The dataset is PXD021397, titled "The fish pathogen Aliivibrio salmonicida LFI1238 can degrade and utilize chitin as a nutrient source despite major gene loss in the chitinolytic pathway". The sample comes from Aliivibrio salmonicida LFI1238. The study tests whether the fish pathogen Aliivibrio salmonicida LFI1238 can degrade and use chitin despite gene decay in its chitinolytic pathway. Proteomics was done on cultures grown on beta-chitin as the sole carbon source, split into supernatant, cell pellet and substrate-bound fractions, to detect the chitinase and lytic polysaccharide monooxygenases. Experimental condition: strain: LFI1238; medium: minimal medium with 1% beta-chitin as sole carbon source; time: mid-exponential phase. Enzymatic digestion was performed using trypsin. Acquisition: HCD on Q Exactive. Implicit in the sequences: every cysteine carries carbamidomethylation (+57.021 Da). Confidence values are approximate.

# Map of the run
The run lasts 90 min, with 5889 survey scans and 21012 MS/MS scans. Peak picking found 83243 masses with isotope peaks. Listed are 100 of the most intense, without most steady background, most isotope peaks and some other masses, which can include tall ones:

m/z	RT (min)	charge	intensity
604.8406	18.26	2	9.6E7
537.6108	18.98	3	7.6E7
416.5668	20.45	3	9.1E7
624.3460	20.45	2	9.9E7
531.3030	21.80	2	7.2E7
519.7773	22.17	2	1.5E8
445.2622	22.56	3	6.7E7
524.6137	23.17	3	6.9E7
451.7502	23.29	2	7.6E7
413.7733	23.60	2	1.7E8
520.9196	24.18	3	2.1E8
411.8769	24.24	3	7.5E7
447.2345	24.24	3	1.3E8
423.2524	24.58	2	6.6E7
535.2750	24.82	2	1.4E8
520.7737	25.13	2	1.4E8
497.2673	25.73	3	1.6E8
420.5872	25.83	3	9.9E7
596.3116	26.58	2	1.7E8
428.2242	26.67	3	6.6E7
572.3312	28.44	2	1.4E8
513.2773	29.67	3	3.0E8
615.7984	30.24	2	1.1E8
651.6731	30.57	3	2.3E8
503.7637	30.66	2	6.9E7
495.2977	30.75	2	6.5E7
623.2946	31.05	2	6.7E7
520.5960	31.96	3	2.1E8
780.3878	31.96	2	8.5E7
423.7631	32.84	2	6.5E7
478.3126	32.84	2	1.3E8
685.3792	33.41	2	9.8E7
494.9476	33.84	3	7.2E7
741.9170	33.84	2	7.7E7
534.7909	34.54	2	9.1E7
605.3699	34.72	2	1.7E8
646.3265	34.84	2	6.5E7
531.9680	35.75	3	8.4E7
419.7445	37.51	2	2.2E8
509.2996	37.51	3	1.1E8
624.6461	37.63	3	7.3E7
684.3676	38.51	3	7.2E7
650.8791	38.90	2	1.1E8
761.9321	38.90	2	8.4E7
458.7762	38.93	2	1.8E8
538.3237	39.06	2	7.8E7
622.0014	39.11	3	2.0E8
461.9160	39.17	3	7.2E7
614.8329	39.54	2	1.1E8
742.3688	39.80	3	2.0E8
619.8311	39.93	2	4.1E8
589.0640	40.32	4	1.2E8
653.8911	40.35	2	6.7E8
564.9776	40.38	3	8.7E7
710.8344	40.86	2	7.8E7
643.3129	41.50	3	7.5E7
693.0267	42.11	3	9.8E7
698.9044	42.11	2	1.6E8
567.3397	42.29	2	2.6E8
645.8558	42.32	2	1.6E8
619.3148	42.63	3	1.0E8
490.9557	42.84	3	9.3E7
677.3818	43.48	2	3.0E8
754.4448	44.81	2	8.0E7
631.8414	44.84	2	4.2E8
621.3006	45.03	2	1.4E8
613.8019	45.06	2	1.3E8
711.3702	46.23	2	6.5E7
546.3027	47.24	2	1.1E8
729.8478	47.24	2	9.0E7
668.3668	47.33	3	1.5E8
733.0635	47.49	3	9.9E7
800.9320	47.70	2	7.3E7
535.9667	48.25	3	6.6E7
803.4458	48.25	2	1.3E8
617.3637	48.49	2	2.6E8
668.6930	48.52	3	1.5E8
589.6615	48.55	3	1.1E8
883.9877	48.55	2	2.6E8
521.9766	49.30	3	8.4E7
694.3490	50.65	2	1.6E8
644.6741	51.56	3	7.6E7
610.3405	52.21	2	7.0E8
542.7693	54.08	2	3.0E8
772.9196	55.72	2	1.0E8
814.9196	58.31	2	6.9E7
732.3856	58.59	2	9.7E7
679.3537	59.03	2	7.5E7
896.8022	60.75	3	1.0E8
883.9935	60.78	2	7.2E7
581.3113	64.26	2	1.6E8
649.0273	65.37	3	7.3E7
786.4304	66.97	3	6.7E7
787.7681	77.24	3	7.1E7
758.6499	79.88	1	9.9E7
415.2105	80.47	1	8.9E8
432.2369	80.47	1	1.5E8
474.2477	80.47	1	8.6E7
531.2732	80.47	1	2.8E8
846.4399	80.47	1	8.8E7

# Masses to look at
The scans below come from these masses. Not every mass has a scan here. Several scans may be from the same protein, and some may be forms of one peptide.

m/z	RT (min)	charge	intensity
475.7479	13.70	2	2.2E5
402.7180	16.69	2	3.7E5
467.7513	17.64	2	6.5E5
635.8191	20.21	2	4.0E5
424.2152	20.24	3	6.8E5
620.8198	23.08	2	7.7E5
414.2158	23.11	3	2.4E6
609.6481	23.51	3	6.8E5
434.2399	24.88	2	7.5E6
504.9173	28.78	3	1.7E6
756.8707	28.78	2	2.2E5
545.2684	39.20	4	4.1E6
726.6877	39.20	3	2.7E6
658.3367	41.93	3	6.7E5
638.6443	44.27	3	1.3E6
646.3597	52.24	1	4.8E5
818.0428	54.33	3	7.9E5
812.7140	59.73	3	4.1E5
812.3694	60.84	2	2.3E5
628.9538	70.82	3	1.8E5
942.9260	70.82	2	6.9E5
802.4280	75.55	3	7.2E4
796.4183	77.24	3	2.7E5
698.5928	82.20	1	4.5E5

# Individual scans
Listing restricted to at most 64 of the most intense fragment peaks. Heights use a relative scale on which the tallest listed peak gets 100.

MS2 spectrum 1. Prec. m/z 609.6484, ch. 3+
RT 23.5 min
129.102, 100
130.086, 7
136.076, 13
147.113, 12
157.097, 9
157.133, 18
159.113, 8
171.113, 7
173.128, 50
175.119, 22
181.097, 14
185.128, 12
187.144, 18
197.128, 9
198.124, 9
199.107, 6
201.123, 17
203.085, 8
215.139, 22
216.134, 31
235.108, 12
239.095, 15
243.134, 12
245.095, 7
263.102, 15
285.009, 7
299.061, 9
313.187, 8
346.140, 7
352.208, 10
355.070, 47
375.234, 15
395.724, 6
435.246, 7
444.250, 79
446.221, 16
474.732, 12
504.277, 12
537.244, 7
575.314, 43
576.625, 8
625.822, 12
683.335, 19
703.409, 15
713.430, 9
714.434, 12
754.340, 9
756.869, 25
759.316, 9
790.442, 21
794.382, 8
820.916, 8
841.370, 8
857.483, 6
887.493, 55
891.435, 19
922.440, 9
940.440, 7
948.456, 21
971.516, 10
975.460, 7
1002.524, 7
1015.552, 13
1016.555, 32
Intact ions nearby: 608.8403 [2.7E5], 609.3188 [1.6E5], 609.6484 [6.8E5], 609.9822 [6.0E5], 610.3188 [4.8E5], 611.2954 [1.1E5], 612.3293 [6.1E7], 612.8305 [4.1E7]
Sequences that fit:
1) VSKFDFTDPSKAESIR, 0.99
Source protein: DUF3010 domain-containing protein (VSAL_II0589, B6ERL0)
Fragment assignments: 175.119 [y1 +R], 375.234 [y3 +SI], 504.277 [y4 +E], 575.314 [y5 +A], 703.409 [y6 +K], 352.208 [y6++], 790.442 [y7 +S], 395.724 [y7++], 887.493 [y8 +P], 444.250 [y8++], 1002.524 [y9 +D], 625.822 [y11++ +FT], 683.335 [y12++ +D], 756.869 [y13++ +F], 820.916 [y14++ +K], 576.625 [y15+++ +S], 940.440 [b8], 435.246 [y8-H2O++], 159.113 [a2], 313.187 [int. PSK]

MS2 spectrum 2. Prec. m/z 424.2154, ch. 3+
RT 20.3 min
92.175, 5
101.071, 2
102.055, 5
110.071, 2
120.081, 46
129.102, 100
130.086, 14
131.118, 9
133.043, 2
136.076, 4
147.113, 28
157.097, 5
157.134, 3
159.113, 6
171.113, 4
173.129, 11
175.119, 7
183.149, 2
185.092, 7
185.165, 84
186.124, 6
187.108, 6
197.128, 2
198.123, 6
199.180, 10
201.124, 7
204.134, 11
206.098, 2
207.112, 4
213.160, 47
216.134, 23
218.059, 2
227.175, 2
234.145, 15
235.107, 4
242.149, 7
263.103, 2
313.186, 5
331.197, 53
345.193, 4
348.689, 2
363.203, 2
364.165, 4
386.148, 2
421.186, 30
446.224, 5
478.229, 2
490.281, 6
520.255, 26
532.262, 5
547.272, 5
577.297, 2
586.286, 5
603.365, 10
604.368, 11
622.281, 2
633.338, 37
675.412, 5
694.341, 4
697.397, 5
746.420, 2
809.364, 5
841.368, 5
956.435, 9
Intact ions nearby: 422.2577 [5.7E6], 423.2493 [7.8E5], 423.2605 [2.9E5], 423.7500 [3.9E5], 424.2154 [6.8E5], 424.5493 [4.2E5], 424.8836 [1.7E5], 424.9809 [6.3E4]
Compared with scan 1, this peptide measures about 556.30 Da lighter. Shifted by that mass: scan 1's y6 to 147.113 (y1 here), y7 to 234.145 (y2 here), y8 to 331.197 (y3 here), y9 to 446.224 (y4 here).
Sequences that fit:
1) VSKFDFTDPSK, 0.99
Source protein: DUF3010 domain-containing protein (VSAL_II0589, B6ERL0)
Fragment assignments: 147.113 [y1 +K], 234.145 [y2 +S], 331.197 [y3 +P], 446.224 [y4 +D], 547.272 [y5 +T], 694.341 [y6 +F], 809.364 [y7 +D], 956.435 [y8 +F], 586.286 [y10++ +SK], 187.108 [b2 +VS], 577.297 [b5 +KFD], 129.102 [y1-H2O], 130.086 [y1-NH3], 216.134 [y2-H2O], 313.186 [y3-H2O], 157.097 [y3-H2O++], 159.113 [a2], 345.193 [int. SKF-H2O], 363.203 [int. SKF], 478.229 [int. SKFD], 120.081 [immonium F]
Likely also present: VLLVGCGK (2+, m/z 423.25): 204.134 [y2], 213.160 [b2], 364.165 [y3], 421.186 [y4], 520.255 [y5], 633.338 [y6], 746.420 [y7]

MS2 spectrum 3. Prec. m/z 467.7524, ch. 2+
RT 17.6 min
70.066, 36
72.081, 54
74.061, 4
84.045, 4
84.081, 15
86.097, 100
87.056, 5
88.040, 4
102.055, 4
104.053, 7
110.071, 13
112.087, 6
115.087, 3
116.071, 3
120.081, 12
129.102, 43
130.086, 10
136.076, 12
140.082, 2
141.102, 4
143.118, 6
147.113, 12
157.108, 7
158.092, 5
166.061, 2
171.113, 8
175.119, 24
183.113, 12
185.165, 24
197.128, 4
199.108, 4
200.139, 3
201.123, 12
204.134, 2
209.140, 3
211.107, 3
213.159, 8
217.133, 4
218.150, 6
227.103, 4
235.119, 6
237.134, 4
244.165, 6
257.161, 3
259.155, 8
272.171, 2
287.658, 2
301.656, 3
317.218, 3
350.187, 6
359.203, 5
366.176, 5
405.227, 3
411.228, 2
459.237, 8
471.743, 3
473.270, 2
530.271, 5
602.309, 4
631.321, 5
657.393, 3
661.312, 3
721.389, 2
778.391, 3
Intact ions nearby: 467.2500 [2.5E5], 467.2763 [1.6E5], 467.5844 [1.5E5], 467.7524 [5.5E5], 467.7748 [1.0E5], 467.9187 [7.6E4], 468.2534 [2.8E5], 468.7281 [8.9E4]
Sequences that fit:
1) RFPEMVR, 0.99
Source protein: DUF3010 domain-containing protein (VSAL_II0589, B6ERL0)
Fragment assignments: 175.119 [y1 +R], 405.227 [y3 +MV], 631.321 [y5 +PE], 778.391 [y6 +F], 530.271 [b4], 661.312 [b5 +M], 157.108 [y1-H2O], 158.092 [y1-NH3], 257.161 [y2-NH3], 459.237 [parent-NH3++], 70.066 [immonium P], 72.081 [immonium V], 84.045 [immonium E-H2O], 102.055 [immonium E], 104.053 [immonium M], 112.087 [immonium R-NH3], 120.081 [immonium F]

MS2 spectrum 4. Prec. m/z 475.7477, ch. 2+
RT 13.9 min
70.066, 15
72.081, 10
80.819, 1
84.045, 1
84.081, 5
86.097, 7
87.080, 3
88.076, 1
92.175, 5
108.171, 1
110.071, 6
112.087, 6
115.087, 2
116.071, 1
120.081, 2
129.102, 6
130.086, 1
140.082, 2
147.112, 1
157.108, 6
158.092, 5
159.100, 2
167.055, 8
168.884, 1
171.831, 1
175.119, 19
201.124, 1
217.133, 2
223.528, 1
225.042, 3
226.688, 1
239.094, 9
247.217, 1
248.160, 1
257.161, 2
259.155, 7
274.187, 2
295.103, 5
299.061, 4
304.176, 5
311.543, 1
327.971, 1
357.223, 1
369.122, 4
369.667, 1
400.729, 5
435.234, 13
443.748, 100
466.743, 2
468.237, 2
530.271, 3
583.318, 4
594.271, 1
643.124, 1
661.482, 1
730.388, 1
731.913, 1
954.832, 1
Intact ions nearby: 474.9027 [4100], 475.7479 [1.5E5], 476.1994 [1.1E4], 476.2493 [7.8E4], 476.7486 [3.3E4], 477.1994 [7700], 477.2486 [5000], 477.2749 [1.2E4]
Sequences that fit:
1) RFPEM[+15.9949]VR, 0.99
Source protein: DUF3010 domain-containing protein (VSAL_II0589, B6ERL0)
Fragment assignments: 175.119 [y1 +R], 274.187 [y2 +V], 304.176 [b2 +RF], 530.271 [b4 +PE], 157.108 [y1-H2O], 158.092 [y1-NH3], 257.161 [y2-NH3], 357.223 [y3-CH4SO], 583.318 [y5-CH4SO], 730.388 [y6-CH4SO], 443.748 [parent-CH4SO++], 466.743 [parent-H2O++], 70.066 [immonium P], 72.081 [immonium V], 84.045 [immonium E-H2O], 112.087 [immonium R-NH3], 120.081 [immonium F]

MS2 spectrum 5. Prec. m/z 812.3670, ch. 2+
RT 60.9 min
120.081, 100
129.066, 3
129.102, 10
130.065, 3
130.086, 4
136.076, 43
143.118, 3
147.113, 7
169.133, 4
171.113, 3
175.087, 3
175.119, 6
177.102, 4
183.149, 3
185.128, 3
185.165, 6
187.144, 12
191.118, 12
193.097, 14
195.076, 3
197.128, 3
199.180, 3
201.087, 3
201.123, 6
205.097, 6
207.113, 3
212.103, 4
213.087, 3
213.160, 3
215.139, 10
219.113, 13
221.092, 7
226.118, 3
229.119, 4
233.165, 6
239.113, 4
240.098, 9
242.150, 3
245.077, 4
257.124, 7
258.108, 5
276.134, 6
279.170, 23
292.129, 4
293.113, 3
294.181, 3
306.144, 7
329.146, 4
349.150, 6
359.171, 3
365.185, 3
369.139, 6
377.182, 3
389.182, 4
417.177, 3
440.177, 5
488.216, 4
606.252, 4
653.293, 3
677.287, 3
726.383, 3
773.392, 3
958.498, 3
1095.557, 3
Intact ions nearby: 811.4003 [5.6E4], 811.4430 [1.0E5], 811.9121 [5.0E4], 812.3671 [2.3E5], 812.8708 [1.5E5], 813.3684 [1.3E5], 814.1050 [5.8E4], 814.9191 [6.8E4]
Sequences that fit:
1) GYQQEAYETGFAFL, 0.45
Source protein: DUF3010 domain-containing protein (VSAL_II0589, B6ERL0), if the peptide is right
Fragment assignments: 279.170 [y2 +FL], 221.092 [b2 +GY], 349.150 [b3 +Q], 606.252 [b5 +QE], 677.287 [b6 +A], 193.097 [a2], 177.102 [int. GF-CO], 191.118 [int. FA-CO], 201.087 [int. EA], 205.097 [int. GF], 219.113 [int. FA], 240.098 [int. QE-H2O], 257.124 [int. QQ], 258.108 [int. QE], 276.134 [int. GFA], 292.129 [int. YQ], 293.113 [int. YE], 306.144 [int. TGF], 329.146 [int. QEA], 377.182 [int. TGFA], 120.081 [immonium F], 136.076 [immonium Y]

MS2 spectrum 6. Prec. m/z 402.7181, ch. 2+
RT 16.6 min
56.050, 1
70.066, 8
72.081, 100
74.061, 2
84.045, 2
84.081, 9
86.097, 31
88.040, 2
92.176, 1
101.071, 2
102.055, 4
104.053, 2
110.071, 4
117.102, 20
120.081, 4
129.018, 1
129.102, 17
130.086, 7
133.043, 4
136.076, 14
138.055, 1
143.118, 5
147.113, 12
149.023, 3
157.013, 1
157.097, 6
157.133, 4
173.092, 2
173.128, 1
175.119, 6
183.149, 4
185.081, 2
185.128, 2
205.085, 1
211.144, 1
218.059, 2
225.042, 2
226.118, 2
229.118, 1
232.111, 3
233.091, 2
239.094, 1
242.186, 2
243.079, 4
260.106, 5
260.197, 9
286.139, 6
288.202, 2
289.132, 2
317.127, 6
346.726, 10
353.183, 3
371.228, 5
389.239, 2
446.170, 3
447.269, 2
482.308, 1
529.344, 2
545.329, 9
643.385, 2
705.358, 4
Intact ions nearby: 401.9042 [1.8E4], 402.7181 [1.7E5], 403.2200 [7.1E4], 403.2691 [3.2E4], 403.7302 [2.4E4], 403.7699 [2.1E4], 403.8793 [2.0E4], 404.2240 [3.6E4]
Sequences that fit:
1) VCGVELK, 0.99
Source protein: DUF3010 domain-containing protein (VSAL_II0589, B6ERL0)
Fragment assignments: 147.113 [y1 +K], 260.197 [y2 +L], 389.239 [y3 +E], 545.329 [y5 +GV], 705.358 [y6 +C], 353.183 [y6++], 260.106 [b2 +VC], 317.127 [b3 +G], 129.102 [y1-H2O], 130.086 [y1-NH3], 242.186 [y2-H2O], 371.228 [y3-H2O], 232.111 [a2], 289.132 [a3], 157.097 [int. GV], 218.059 [int. CG], 229.118 [int. VE], 286.139 [int. GVE], 446.170 [int. CGVE], 72.081 [immonium V], 84.045 [immonium E-H2O], 84.081 [immonium K-NH3], 86.097 [immonium L/I], 102.055 [immonium E], 133.043 [immonium C(cam)]

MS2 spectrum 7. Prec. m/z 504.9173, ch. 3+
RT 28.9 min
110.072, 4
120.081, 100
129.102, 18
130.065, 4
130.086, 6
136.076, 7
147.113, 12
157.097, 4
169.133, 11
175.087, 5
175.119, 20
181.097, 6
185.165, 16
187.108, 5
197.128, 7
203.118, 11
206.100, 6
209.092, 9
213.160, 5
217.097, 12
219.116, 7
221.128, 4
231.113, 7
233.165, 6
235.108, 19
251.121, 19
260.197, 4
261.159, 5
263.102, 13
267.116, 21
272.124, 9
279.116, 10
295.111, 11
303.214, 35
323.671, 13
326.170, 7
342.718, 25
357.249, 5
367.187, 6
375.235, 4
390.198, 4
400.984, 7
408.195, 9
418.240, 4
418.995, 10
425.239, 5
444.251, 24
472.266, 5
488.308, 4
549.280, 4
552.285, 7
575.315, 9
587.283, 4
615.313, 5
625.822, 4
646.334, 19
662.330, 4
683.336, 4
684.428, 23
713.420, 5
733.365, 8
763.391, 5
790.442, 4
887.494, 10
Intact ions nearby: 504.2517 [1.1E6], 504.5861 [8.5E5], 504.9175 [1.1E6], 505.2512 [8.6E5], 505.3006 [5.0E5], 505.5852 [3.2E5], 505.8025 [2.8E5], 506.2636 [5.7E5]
Against scan 1, the neutral mass is about 314.19 Da lighter. Recurring here: that scan's y1, y3, y5, y7, y8, y8++, y11++ and y12++.
Sequences that fit:
1) FDFTDPSKAESIR, 0.99
Source protein: DUF3010 domain-containing protein (VSAL_II0589, B6ERL0)
Fragment assignments: 175.119 [y1 +R], 375.235 [y3 +SI], 575.315 [y5 +AE], 790.442 [y7 +SK], 887.494 [y8 +P], 444.251 [y8++], 552.285 [y10++ +TD], 625.822 [y11++ +F], 683.336 [y12++ +D], 263.102 [b2 +FD], 235.108 [a2], 120.081 [immonium F]

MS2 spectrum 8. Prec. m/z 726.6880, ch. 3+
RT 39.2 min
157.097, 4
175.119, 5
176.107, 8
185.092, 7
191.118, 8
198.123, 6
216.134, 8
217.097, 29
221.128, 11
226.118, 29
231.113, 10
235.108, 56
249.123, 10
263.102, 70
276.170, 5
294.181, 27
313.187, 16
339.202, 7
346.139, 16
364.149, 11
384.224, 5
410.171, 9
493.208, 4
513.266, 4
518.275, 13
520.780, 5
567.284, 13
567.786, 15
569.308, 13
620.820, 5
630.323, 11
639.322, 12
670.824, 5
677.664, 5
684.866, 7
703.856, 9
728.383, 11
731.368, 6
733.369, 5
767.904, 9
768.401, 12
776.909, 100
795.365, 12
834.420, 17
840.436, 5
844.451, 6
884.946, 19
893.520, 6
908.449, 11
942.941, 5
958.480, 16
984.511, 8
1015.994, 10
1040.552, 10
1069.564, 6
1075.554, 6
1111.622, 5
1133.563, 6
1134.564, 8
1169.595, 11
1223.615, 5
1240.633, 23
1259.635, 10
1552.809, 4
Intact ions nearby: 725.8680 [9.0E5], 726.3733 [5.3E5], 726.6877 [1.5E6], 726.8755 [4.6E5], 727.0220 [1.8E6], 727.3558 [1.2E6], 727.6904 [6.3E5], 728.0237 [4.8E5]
Relative to scan 7, the neutral mass is about 665.31 Da heavier. The peaks in common include that scan's b2. Moved by the same mass, divided by the ion's charge: scan 7's y1 to 840.436 (y6 here), y3 to 1040.552 (y8 here), y5 to 1240.633 (y10 here), y8 to 1552.809 (y13 here), y8++ to 776.909 (y13++ here).
Sequences that fit:
1) FDFTDPSKAESIRDFQFK, 0.99
Source protein: DUF3010 domain-containing protein (VSAL_II0589, B6ERL0)
Fragment assignments: 294.181 [y2 +FK], 569.308 [y4 +FQ], 840.436 [y6 +RD], 1040.552 [y8 +SI], 520.780 [y8++], 1169.595 [y9 +E], 1240.633 [y10 +A], 620.820 [y10++], 684.866 [y11++ +K], 728.383 [y12++ +S], 1552.809 [y13 +P], 776.909 [y13++], 834.420 [y14++ +D], 884.946 [y15++ +T], 958.480 [y16++ +F], 639.322 [y16+++], 1015.994 [y17++ +D], 677.664 [y17+++], 263.102 [b2 +FD], 410.171 [b3 +F], 942.941 [b16++], 276.170 [y2-H2O], 1223.615 [y10-NH3], 767.904 [y13-H2O++], 768.401 [y13-NH3++], 493.208 [b4-H2O], 235.108 [a2], 157.097 [int. PS-CO], 185.092 [int. PS], 198.123 [int. SK-H2O], 216.134 [int. SK], 221.128 [int. FT-CO], 231.113 [int. FT-H2O], 249.123 [int. FT], 313.187 [int. PSK], 346.139 [int. DFT-H2O], 364.149 [int. DFT], 384.224 [int. PSKA], 513.266 [int. PSKAE]
Likely also present: FGIPQISTGDM[+15.9949]LR (2+, m/z 725.87): 175.119 [y1], 795.365 [y7], 844.451 [b8], 908.449 [y8], 1133.563 [y10]

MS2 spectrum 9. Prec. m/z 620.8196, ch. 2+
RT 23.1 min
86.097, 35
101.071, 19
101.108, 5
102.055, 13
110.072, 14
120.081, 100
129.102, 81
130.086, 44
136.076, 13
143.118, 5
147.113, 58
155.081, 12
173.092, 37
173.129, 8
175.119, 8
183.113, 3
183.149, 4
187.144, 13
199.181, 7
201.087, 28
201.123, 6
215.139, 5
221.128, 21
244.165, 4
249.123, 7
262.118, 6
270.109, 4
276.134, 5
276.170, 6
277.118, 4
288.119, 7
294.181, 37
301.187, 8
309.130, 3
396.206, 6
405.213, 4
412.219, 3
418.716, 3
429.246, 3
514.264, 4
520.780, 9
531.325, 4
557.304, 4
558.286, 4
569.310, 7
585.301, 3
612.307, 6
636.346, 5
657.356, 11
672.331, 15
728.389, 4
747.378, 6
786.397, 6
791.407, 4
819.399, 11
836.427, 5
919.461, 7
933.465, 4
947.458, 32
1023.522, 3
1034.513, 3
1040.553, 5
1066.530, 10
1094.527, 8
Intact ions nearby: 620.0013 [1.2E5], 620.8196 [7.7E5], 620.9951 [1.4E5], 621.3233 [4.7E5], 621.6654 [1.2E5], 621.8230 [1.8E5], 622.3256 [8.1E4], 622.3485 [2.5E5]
Relative to scan 8, this peptide measures about 937.42 Da lighter. The peaks in common include scan 8's y2, y4, y8 and y8++.
Sequences that fit:
1) AESIRDFQFK, 0.99
Source protein: DUF3010 domain-containing protein (VSAL_II0589, B6ERL0)
Fragment assignments: 147.113 [y1 +K], 294.181 [y2 +F], 569.310 [y4 +FQ], 1040.553 [y8], 520.780 [y8++], 585.301 [y9++ +E], 201.087 [b2 +AE], 288.119 [b3 +S], 557.304 [b5 +IR], 672.331 [b6 +D], 819.399 [b7 +F], 947.458 [b8 +Q], 1094.527 [b9 +F], 129.102 [y1-H2O], 130.086 [y1-NH3], 276.170 [y2-H2O], 405.213 [y3-NH3], 1023.522 [y8-NH3], 270.109 [b3-H2O], 173.092 [a2], 791.407 [a7], 919.461 [a8], 1066.530 [a9], 612.307 [parent-NH3++], 173.129 [int. SI-CO], 183.113 [int. SI-H2O], 201.123 [int. SI], 276.134 [int. FQ], 86.097 [immonium L/I], 101.071 [immonium Q], 101.108 [immonium K], 102.055 [immonium E], 120.081 [immonium F]
Likely also present: TLKEGQAVTFEVEQGPK (3+, m/z 621.00): 215.139 [b2], 244.165 [y2], 301.187 [y3], 429.246 [y4], 558.286 [y5], 657.356 [b6], 728.389 [b7], 786.397 [y7], 933.465 [y8], 1034.513 [y9]

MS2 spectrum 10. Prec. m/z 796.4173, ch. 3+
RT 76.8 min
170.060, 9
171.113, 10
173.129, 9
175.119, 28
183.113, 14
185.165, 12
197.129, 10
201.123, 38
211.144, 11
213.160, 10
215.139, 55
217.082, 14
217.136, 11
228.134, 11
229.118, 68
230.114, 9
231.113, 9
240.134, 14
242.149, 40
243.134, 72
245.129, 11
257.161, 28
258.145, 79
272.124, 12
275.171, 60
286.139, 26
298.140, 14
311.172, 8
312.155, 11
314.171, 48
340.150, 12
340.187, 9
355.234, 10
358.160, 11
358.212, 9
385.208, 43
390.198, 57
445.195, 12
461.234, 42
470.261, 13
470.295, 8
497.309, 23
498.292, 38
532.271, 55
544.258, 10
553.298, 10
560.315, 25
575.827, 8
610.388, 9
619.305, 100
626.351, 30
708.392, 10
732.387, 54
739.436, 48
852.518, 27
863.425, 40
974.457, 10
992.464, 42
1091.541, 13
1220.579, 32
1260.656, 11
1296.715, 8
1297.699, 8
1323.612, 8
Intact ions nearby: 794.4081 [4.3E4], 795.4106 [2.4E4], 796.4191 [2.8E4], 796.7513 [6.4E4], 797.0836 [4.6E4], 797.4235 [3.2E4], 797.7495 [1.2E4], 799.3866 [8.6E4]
Sequences that fit:
1) LEAAIQLIDTVEVEMLSAADQK, 0.99
Source protein: DUF3010 domain-containing protein (VSAL_II0589, B6ERL0)
Fragment assignments: 275.171 [y2 +QK], 390.198 [y3 +D], 461.234 [y4 +A], 532.271 [y5 +A], 619.305 [y6 +S], 732.387 [y7 +L], 863.425 [y8 +M], 992.464 [y9 +E], 1091.541 [y10 +V], 1220.579 [y11 +E], 243.134 [b2 +LE], 314.171 [b3 +A], 385.208 [b4 +A], 498.292 [b5 +I], 626.351 [b6 +Q], 739.436 [b7 +L], 852.518 [b8 +I], 1296.715 [b12], 257.161 [y2-H2O], 258.145 [y2-NH3], 974.457 [y9-H2O], 215.139 [a2], 470.295 [a5], 173.129 [int. TV-CO], 183.113 [int. TV-H2O], 201.123 [int. TV], 217.082 [int. DT], 229.118 [int. ID], 230.114 [int. SAA], 242.149 [int. IQ], 272.124 [int. EAA], 340.150 [int. EVE-H2O], 355.234 [int. IQL], 358.160 [int. EVE], 445.195 [int. DTVE], 470.261 [int. QLID]

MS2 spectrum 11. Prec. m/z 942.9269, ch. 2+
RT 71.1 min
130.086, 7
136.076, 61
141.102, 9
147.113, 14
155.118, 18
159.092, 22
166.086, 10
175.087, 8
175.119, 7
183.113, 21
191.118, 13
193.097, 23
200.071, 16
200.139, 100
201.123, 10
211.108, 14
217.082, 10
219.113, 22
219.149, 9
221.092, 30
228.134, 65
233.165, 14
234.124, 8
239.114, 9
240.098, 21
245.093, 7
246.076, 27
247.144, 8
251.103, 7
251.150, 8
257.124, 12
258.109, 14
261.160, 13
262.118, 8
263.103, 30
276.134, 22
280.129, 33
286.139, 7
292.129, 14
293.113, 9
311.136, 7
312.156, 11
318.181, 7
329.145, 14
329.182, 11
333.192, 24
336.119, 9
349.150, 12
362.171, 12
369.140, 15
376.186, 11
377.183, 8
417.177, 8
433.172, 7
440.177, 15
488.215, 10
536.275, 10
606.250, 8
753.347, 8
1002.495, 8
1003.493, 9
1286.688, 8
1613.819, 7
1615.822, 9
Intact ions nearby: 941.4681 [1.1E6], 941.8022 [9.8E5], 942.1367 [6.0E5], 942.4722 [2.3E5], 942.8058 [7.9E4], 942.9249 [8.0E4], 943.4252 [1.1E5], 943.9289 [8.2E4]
Sequences that fit:
1) GYQQEAYETGFAFLNF, 0.90
Source protein: DUF3010 domain-containing protein (VSAL_II0589, B6ERL0)
Fragment assignments: 166.086 [y1 +F], 280.129 [y2 +N], 221.092 [b2 +GY], 349.150 [b3 +Q], 606.250 [b5 +QE], 262.118 [y2-H2O], 263.103 [y2-NH3], 376.186 [y3-NH3], 193.097 [a2], 276.134 [int. GFA], 311.136 [int. QEA-H2O], 329.145 [int. QEA], 377.183 [int. TGFA], 136.076 [immonium Y]

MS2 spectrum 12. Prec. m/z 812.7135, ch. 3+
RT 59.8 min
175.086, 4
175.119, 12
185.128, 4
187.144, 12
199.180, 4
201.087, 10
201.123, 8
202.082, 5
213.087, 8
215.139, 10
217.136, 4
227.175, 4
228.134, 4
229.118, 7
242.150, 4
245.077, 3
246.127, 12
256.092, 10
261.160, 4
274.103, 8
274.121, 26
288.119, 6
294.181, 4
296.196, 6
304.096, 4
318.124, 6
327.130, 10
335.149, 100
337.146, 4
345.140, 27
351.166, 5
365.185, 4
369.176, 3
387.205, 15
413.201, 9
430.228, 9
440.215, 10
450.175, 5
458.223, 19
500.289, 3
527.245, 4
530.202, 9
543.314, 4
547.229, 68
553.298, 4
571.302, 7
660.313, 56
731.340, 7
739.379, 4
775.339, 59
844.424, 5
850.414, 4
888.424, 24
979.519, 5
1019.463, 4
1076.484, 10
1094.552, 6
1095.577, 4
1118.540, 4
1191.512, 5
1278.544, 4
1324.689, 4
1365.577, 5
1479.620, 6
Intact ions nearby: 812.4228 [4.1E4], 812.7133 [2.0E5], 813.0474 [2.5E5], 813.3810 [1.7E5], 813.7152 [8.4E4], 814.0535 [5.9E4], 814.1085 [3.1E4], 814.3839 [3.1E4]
Sequences that fit:
1) GSEAIICLINSSDGMIDLPDCR, 0.99
Source protein: DUF3010 domain-containing protein (VSAL_II0589, B6ERL0)
Fragment assignments: 175.119 [y1 +R], 335.149 [y2 +C], 450.175 [y3 +D], 547.229 [y4 +P], 274.121 [y4++], 660.313 [y5 +L], 775.339 [y6 +D], 888.424 [y7 +I], 1019.463 [y8 +M], 1076.484 [y9 +G], 1191.512 [y10 +D], 1278.544 [y11 +S], 1365.577 [y12 +S], 1479.620 [y13 +N], 274.103 [b3 +GSE], 345.140 [b4 +A], 458.223 [b5 +I], 571.302 [b6 +I], 731.340 [b7 +C], 844.424 [b8 +L], 318.124 [y2-NH3], 530.202 [y4-NH3], 256.092 [b3-H2O], 327.130 [b4-H2O], 440.215 [b5-H2O], 553.298 [b6-H2O], 430.228 [a5], 543.314 [a6], 185.128 [int. AI], 199.180 [int. II-CO], 201.087 [int. EA], 201.123 [int. ID-CO], 202.082 [int. NS], 213.087 [int. PD], 227.175 [int. II], 228.134 [int. IN], 229.118 [int. ID], 288.119 [int. SEA], 304.096 [int. DGM], 387.205 [int. IIC], 500.289 [int. IICL]

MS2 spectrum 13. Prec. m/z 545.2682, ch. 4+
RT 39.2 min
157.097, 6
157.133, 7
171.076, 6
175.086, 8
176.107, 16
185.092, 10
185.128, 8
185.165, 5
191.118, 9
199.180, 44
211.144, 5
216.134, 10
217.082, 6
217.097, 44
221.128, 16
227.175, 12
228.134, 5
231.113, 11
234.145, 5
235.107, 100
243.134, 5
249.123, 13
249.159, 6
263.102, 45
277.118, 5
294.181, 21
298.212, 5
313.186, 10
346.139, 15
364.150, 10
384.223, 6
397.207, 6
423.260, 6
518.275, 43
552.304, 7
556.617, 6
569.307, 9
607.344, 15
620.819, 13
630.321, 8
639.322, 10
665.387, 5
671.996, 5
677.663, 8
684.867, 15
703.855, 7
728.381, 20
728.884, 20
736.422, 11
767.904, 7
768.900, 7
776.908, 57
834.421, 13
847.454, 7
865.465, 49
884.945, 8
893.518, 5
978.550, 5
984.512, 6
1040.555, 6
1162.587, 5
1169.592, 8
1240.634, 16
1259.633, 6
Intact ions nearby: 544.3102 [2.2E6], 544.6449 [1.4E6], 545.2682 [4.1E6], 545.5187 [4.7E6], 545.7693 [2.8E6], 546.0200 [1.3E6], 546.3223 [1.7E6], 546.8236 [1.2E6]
Same neutral mass as scan 8, at another charge and at about the same time. The peaks in common include scan 8's y10++, y11++, y12++, y13++, y14++, y15++, y16+++ and y17+++.
Sequences that fit:
1) FDFTDPSKAESIRDFQFK, 0.99
Source protein: DUF3010 domain-containing protein (VSAL_II0589, B6ERL0)
Fragment assignments: 294.181 [y2 +FK], 569.307 [y4 +FQ], 1040.555 [y8], 1169.592 [y9 +E], 1240.634 [y10 +A], 620.819 [y10++], 684.867 [y11++ +K], 728.381 [y12++ +S], 776.908 [y13++ +P], 518.275 [y13+++], 834.421 [y14++ +D], 556.617 [y14+++], 884.945 [y15++ +T], 639.322 [y16+++ +F], 677.663 [y17+++ +D], 263.102 [b2 +FD], 767.904 [y13-H2O++], 235.107 [a2], 157.097 [int. PS-CO], 185.092 [int. PS], 216.134 [int. SK], 217.082 [int. TD], 221.128 [int. FT-CO], 231.113 [int. FT-H2O], 249.123 [int. FT], 313.186 [int. PSK], 346.139 [int. DFT-H2O], 364.150 [int. DFT], 384.223 [int. PSKA], 728.884 [y12++ isotope]

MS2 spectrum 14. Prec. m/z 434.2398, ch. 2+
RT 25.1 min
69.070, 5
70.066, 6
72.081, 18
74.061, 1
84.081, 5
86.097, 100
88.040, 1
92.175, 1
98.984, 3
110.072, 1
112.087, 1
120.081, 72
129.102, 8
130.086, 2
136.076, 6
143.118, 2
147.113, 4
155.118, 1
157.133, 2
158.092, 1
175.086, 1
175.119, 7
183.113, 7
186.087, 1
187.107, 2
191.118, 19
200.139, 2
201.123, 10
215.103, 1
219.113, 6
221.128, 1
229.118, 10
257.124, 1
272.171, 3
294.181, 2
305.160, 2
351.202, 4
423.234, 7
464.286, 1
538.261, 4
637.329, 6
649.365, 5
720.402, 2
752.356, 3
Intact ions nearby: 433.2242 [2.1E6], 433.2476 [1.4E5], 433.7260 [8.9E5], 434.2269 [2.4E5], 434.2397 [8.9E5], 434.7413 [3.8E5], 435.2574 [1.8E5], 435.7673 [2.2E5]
Sequences that fit:
1) FAGGAIGFK, 0.99
Source protein: DUF3010 domain-containing protein (VSAL_II0589, B6ERL0)
Fragment assignments: 147.113 [y1 +K], 294.181 [y2 +F], 351.202 [y3 +G], 464.286 [y4 +I], 649.365 [y7 +GGA], 720.402 [y8 +A], 219.113 [b2 +FA], 129.102 [y1-H2O], 130.086 [y1-NH3], 191.118 [a2], 186.087 [int. AGG], 257.124 [int. AGGA], 84.081 [immonium K-NH3], 86.097 [immonium L/I], 120.081 [immonium F]
Likely also present: IDVDTFR (2+, m/z 433.22): 175.119 [y1], 229.118 [b2], 423.234 [y3], 538.261 [y4], 637.329 [y5], 752.356 [y6]

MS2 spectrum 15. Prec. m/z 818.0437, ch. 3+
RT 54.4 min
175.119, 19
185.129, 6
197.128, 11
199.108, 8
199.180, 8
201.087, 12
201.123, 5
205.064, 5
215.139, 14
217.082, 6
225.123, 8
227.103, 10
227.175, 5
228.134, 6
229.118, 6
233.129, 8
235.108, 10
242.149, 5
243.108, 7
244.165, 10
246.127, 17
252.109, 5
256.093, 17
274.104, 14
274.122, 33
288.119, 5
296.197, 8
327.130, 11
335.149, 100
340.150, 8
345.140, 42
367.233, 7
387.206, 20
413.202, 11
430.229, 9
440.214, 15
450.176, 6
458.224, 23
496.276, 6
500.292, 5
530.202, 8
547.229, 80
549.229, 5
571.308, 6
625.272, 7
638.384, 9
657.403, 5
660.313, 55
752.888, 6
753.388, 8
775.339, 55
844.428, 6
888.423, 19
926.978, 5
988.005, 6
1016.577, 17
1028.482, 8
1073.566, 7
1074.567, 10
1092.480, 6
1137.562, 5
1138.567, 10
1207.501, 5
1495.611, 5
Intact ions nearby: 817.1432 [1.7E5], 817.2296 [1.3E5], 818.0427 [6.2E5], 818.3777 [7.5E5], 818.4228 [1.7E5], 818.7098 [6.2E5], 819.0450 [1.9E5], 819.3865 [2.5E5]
Relative to scan 12, this peptide measures about 15.99 Da heavier. Shared peaks include that scan's y1, y2, y3, y4, y4++, y5, y6 and y7. Moved by the same mass: that scan's y9 to 1092.480, y10 to 1207.501, y13 to 1495.611.
Sequences that fit:
1) GSEAIICLINSSDGM[+15.9949]IDLPDCR, 0.99
Source protein: DUF3010 domain-containing protein (VSAL_II0589, B6ERL0)
Fragment assignments: 175.119 [y1 +R], 335.149 [y2 +C], 450.176 [y3 +D], 547.229 [y4 +P], 274.122 [y4++], 660.313 [y5 +L], 775.339 [y6 +D], 888.423 [y7 +I], 1092.480 [y9 +GM[+15.9949]], 1207.501 [y10 +D], 1495.611 [y13 +NSS], 274.104 [b3 +GSE], 345.140 [b4 +A], 458.224 [b5 +I], 571.308 [b6 +I], 844.428 [b8 +CL], 530.202 [y4-NH3], 1028.482 [y9-CH4SO], 256.093 [b3-H2O], 327.130 [b4-H2O], 440.214 [b5-H2O], 430.229 [a5], 185.129 [int. AI], 199.180 [int. II-CO], 201.087 [int. EA], 201.123 [int. ID-CO], 205.064 [int. GM[+15.9949]], 217.082 [int. SE], 227.175 [int. II], 228.134 [int. IN], 229.118 [int. ID], 288.119 [int. SEA], 387.206 [int. IIC], 500.292 [int. IICL]

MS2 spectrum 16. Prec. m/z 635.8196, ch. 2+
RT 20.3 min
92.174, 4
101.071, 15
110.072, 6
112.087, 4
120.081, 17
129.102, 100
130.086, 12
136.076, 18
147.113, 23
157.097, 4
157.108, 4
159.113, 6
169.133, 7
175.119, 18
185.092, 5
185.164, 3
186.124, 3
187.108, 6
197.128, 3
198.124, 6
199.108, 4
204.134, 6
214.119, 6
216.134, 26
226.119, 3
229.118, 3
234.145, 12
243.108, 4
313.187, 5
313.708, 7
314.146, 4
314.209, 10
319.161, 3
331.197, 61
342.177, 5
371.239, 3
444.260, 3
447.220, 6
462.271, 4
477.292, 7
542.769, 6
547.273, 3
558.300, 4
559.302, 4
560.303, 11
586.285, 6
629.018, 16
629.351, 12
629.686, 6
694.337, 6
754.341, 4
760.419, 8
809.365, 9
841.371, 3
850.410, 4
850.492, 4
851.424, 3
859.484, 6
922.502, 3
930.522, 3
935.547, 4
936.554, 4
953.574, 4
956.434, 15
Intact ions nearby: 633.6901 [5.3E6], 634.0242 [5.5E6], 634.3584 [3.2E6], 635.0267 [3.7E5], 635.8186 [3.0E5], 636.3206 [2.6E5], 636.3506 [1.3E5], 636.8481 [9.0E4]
Same neutral mass as scan 2, at another charge and at about the same time. Shared peaks include that scan's y1, y2, y3, y5, y6, y7, y8 and y10++.
Sequences that fit:
1) VSKFDFTDPSK, 0.99
Source protein: DUF3010 domain-containing protein (VSAL_II0589, B6ERL0)
Fragment assignments: 147.113 [y1 +K], 234.145 [y2 +S], 331.197 [y3 +P], 547.273 [y5 +TD], 694.337 [y6 +F], 809.365 [y7 +D], 956.434 [y8 +F], 542.769 [y9++ +K], 586.285 [y10++ +S], 187.108 [b2 +VS], 462.271 [b4 +KF], 129.102 [y1-H2O], 130.086 [y1-NH3], 216.134 [y2-H2O], 313.187 [y3-H2O], 444.260 [b4-H2O], 159.113 [a2], 120.081 [immonium F]
Likely also present: VNQAVTVIGADGK (2+, m/z 636.35): 204.134 [y2], 214.119 [b2], 319.161 [y3], 342.177 [b3], 447.220 [y5], 560.303 [y6], 760.419 [y8], 859.484 [y9], 930.522 [y10]

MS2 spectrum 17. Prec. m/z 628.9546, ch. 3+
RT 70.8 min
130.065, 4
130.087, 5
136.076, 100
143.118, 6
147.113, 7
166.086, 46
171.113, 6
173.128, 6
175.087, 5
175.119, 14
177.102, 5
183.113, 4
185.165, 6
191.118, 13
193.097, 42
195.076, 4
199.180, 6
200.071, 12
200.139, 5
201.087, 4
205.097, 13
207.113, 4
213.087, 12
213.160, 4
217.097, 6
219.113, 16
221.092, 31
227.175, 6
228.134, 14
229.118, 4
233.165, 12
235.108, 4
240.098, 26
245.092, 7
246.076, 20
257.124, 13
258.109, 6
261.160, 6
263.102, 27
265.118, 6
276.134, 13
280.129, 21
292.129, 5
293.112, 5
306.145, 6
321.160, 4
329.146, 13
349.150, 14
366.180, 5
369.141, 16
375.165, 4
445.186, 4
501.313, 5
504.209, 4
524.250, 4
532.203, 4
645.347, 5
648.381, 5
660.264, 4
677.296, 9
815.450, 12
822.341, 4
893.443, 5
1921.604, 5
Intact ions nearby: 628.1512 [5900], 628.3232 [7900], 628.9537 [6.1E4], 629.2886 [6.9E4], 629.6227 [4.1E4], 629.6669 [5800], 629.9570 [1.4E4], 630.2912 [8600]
The same neutral mass as scan 11, in a different charge state and at about the same time. Recurring here: scan 11's b2, b3, y1 and y2.
Sequences that fit:
1) GYQQEAYETGFAFLNF, 0.90
Source protein: DUF3010 domain-containing protein (VSAL_II0589, B6ERL0)
Fragment assignments: 166.086 [y1 +F], 280.129 [y2 +N], 221.092 [b2 +GY], 349.150 [b3 +Q], 677.296 [b6 +QEA], 263.102 [y2-NH3], 660.264 [b6-NH3], 822.341 [b7-H2O], 193.097 [a2], 177.102 [int. GF-CO], 191.118 [int. FA-CO], 200.139 [int. LN-CO], 201.087 [int. EA], 205.097 [int. GF], 207.113 [int. AY-CO], 219.113 [int. FA], 228.134 [int. LN], 233.165 [int. FL-CO], 235.108 [int. AY], 240.098 [int. QE-H2O], 257.124 [int. QQ], 258.109 [int. QE], 261.160 [int. FL], 265.118 [int. YE-CO], 276.134 [int. GFA], 292.129 [int. YQ], 293.112 [int. YE], 306.145 [int. TGF], 329.146 [int. QEA], 366.180 [int. FAF], 136.076 [immonium Y]

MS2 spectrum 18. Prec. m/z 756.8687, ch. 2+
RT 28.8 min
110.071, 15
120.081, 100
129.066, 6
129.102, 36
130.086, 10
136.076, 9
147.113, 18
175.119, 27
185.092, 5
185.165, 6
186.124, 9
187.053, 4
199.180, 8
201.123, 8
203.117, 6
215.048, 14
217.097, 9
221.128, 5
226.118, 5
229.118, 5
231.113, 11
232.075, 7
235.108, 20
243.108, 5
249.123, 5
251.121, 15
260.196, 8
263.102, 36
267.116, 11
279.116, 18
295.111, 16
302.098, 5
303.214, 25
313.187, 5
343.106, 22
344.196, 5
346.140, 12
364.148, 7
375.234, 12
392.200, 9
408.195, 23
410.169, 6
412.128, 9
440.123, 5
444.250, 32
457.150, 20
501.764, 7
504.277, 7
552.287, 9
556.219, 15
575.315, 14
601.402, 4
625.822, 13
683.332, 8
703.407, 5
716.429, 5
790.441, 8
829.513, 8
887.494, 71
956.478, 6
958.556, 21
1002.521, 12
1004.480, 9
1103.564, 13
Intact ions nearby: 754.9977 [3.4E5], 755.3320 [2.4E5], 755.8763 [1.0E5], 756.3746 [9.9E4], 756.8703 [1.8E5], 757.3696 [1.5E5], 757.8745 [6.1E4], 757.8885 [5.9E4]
The same neutral mass as scan 7, at another charge and at about the same time. Recurring here: that scan's y3, y5, y7, y8, y8++, y10++, y11++ and y12++.
Sequences that fit:
1) FDFTDPSKAESIR, 0.99
Source protein: DUF3010 domain-containing protein (VSAL_II0589, B6ERL0)
Fragment assignments: 175.119 [y1 +R], 375.234 [y3 +SI], 504.277 [y4 +E], 575.315 [y5 +A], 703.407 [y6 +K], 790.441 [y7 +S], 887.494 [y8 +P], 444.250 [y8++], 1002.521 [y9 +D], 501.764 [y9++], 1103.564 [y10 +T], 552.287 [y10++], 625.822 [y11++ +F], 683.332 [y12++ +D], 263.102 [b2 +FD], 410.169 [b3 +F], 235.108 [a2], 185.092 [int. PS], 201.123 [int. SI], 221.128 [int. FT-CO], 231.113 [int. FT-H2O], 249.123 [int. FT], 313.187 [int. PSK], 346.140 [int. DFT-H2O], 364.148 [int. DFT], 120.081 [immonium F]

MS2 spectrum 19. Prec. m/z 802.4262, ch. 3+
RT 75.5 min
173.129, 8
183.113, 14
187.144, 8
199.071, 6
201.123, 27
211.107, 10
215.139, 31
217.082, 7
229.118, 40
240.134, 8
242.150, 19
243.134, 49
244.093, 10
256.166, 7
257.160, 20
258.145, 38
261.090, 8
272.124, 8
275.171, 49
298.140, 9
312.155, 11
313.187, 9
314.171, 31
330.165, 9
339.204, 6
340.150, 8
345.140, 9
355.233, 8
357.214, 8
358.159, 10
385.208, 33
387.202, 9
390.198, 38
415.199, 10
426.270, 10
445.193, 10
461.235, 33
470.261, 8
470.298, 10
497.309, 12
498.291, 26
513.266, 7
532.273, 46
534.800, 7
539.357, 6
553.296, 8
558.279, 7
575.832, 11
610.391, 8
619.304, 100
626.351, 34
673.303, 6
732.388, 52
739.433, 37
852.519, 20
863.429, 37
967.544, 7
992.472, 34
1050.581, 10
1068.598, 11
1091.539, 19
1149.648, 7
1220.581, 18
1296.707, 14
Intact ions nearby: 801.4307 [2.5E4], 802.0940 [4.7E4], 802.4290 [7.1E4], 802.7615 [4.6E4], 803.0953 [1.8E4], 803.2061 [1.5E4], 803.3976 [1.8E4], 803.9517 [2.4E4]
Sequences that fit:
1) LEAAIQLIDTVEVEM[+15.9949]LSAADQK as its M+2 isotope, 0.90
Source protein: DUF3010 domain-containing protein (VSAL_II0589, B6ERL0)
Fragment assignments: 275.171 [y2 +QK], 390.198 [y3 +D], 461.235 [y4 +A], 532.273 [y5 +A], 619.304 [y6 +S], 732.388 [y7 +L], 243.134 [b2 +LE], 314.171 [b3 +A], 385.208 [b4 +A], 498.291 [b5 +I], 626.351 [b6 +Q], 739.433 [b7 +L], 852.519 [b8 +I], 967.544 [b9 +D], 1068.598 [b10 +T], 1296.707 [b12 +VE], 257.160 [y2-H2O], 258.145 [y2-NH3], 1050.581 [b10-H2O], 1149.648 [b11-H2O], 215.139 [a2], 357.214 [a4], 470.298 [a5], 173.129 [int. TV-CO], 183.113 [int. TV-H2O], 199.071 [int. DT-H2O], 201.123 [int. TV], 217.082 [int. DT], 229.118 [int. ID], 242.150 [int. IQ], 244.093 [int. DQ], 256.166 [int. AAI], 272.124 [int. EAA], 312.155 [int. IDT-H2O], 313.187 [int. AIQ], 330.165 [int. IDT], 340.150 [int. EVE-H2O], 345.140 [int. SAAD], 355.233 [int. IQL], 358.159 [int. EVE], 426.270 [int. AIQL], 445.193 [int. DTVE], 470.261 [int. QLID]

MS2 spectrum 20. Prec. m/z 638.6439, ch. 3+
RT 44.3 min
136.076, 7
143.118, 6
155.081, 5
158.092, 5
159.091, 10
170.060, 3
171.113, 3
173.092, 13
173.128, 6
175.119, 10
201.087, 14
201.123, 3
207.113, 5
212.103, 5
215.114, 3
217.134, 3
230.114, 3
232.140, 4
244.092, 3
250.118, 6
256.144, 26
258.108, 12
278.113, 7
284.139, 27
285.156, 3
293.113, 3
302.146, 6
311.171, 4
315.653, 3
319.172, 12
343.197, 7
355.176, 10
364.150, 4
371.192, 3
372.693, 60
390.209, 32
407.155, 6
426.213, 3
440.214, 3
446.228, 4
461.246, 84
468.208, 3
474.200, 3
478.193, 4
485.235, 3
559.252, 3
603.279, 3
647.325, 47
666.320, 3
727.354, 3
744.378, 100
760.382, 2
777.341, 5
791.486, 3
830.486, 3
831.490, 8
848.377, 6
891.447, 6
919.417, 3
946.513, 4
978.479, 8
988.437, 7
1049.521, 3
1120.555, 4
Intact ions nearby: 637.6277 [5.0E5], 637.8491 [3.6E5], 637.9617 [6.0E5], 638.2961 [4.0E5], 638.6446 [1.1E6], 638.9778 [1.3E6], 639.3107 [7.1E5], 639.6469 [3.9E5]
Sequences that fit: not identified

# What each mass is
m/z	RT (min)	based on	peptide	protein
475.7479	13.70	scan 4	RFPEM[+15.9949]VR	DUF3010 domain-containing protein (B6ERL0)
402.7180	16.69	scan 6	VCGVELK	DUF3010 domain-containing protein (B6ERL0)
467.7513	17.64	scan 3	RFPEMVR	DUF3010 domain-containing protein (B6ERL0)
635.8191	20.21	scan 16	VSKFDFTDPSK	DUF3010 domain-containing protein (B6ERL0)
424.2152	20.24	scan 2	VSKFDFTDPSK	DUF3010 domain-containing protein (B6ERL0)
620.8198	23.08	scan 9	AESIRDFQFK	DUF3010 domain-containing protein (B6ERL0)
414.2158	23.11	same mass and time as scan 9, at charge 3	AESIRDFQFK	DUF3010 domain-containing protein (B6ERL0)
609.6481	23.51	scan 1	VSKFDFTDPSKAESIR	DUF3010 domain-containing protein (B6ERL0)
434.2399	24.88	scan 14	FAGGAIGFK	DUF3010 domain-containing protein (B6ERL0)
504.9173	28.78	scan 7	FDFTDPSKAESIR	DUF3010 domain-containing protein (B6ERL0)
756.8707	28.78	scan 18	FDFTDPSKAESIR	DUF3010 domain-containing protein (B6ERL0)
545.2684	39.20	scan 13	FDFTDPSKAESIRDFQFK	DUF3010 domain-containing protein (B6ERL0)
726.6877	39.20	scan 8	FDFTDPSKAESIRDFQFK	DUF3010 domain-containing protein (B6ERL0)
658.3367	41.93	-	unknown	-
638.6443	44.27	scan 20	unknown	-
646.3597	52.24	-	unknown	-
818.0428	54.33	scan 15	GSEAIICLINSSDGM[+15.9949]IDLPDCR	DUF3010 domain-containing protein (B6ERL0)
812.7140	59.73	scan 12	GSEAIICLINSSDGMIDLPDCR	DUF3010 domain-containing protein (B6ERL0)
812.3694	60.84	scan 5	GYQQEAYETGFAFL (only a guess)	DUF3010 domain-containing protein (B6ERL0), if the peptide is right
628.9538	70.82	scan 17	GYQQEAYETGFAFLNF	DUF3010 domain-containing protein (B6ERL0)
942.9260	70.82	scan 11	GYQQEAYETGFAFLNF	DUF3010 domain-containing protein (B6ERL0)
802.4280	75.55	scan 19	LEAAIQLIDTVEVEM[+15.9949]LSAADQK as its M+2 isotope	DUF3010 domain-containing protein (B6ERL0)
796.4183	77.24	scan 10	LEAAIQLIDTVEVEMLSAADQK	DUF3010 domain-containing protein (B6ERL0)
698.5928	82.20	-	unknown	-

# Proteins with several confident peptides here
- Scans 1, 2, 3, 4, 6, 7, 8, 9, 10, 11, 12, 13, 14, 15, 16, 17, 18 and 19: 11 peptides of DUF3010 domain-containing protein (VSAL_II0589, B6ERL0). These scans cover residues 3-52, 76-106, 111-117 and 125-140 of its 140 residues. Scan 5 may belong here too.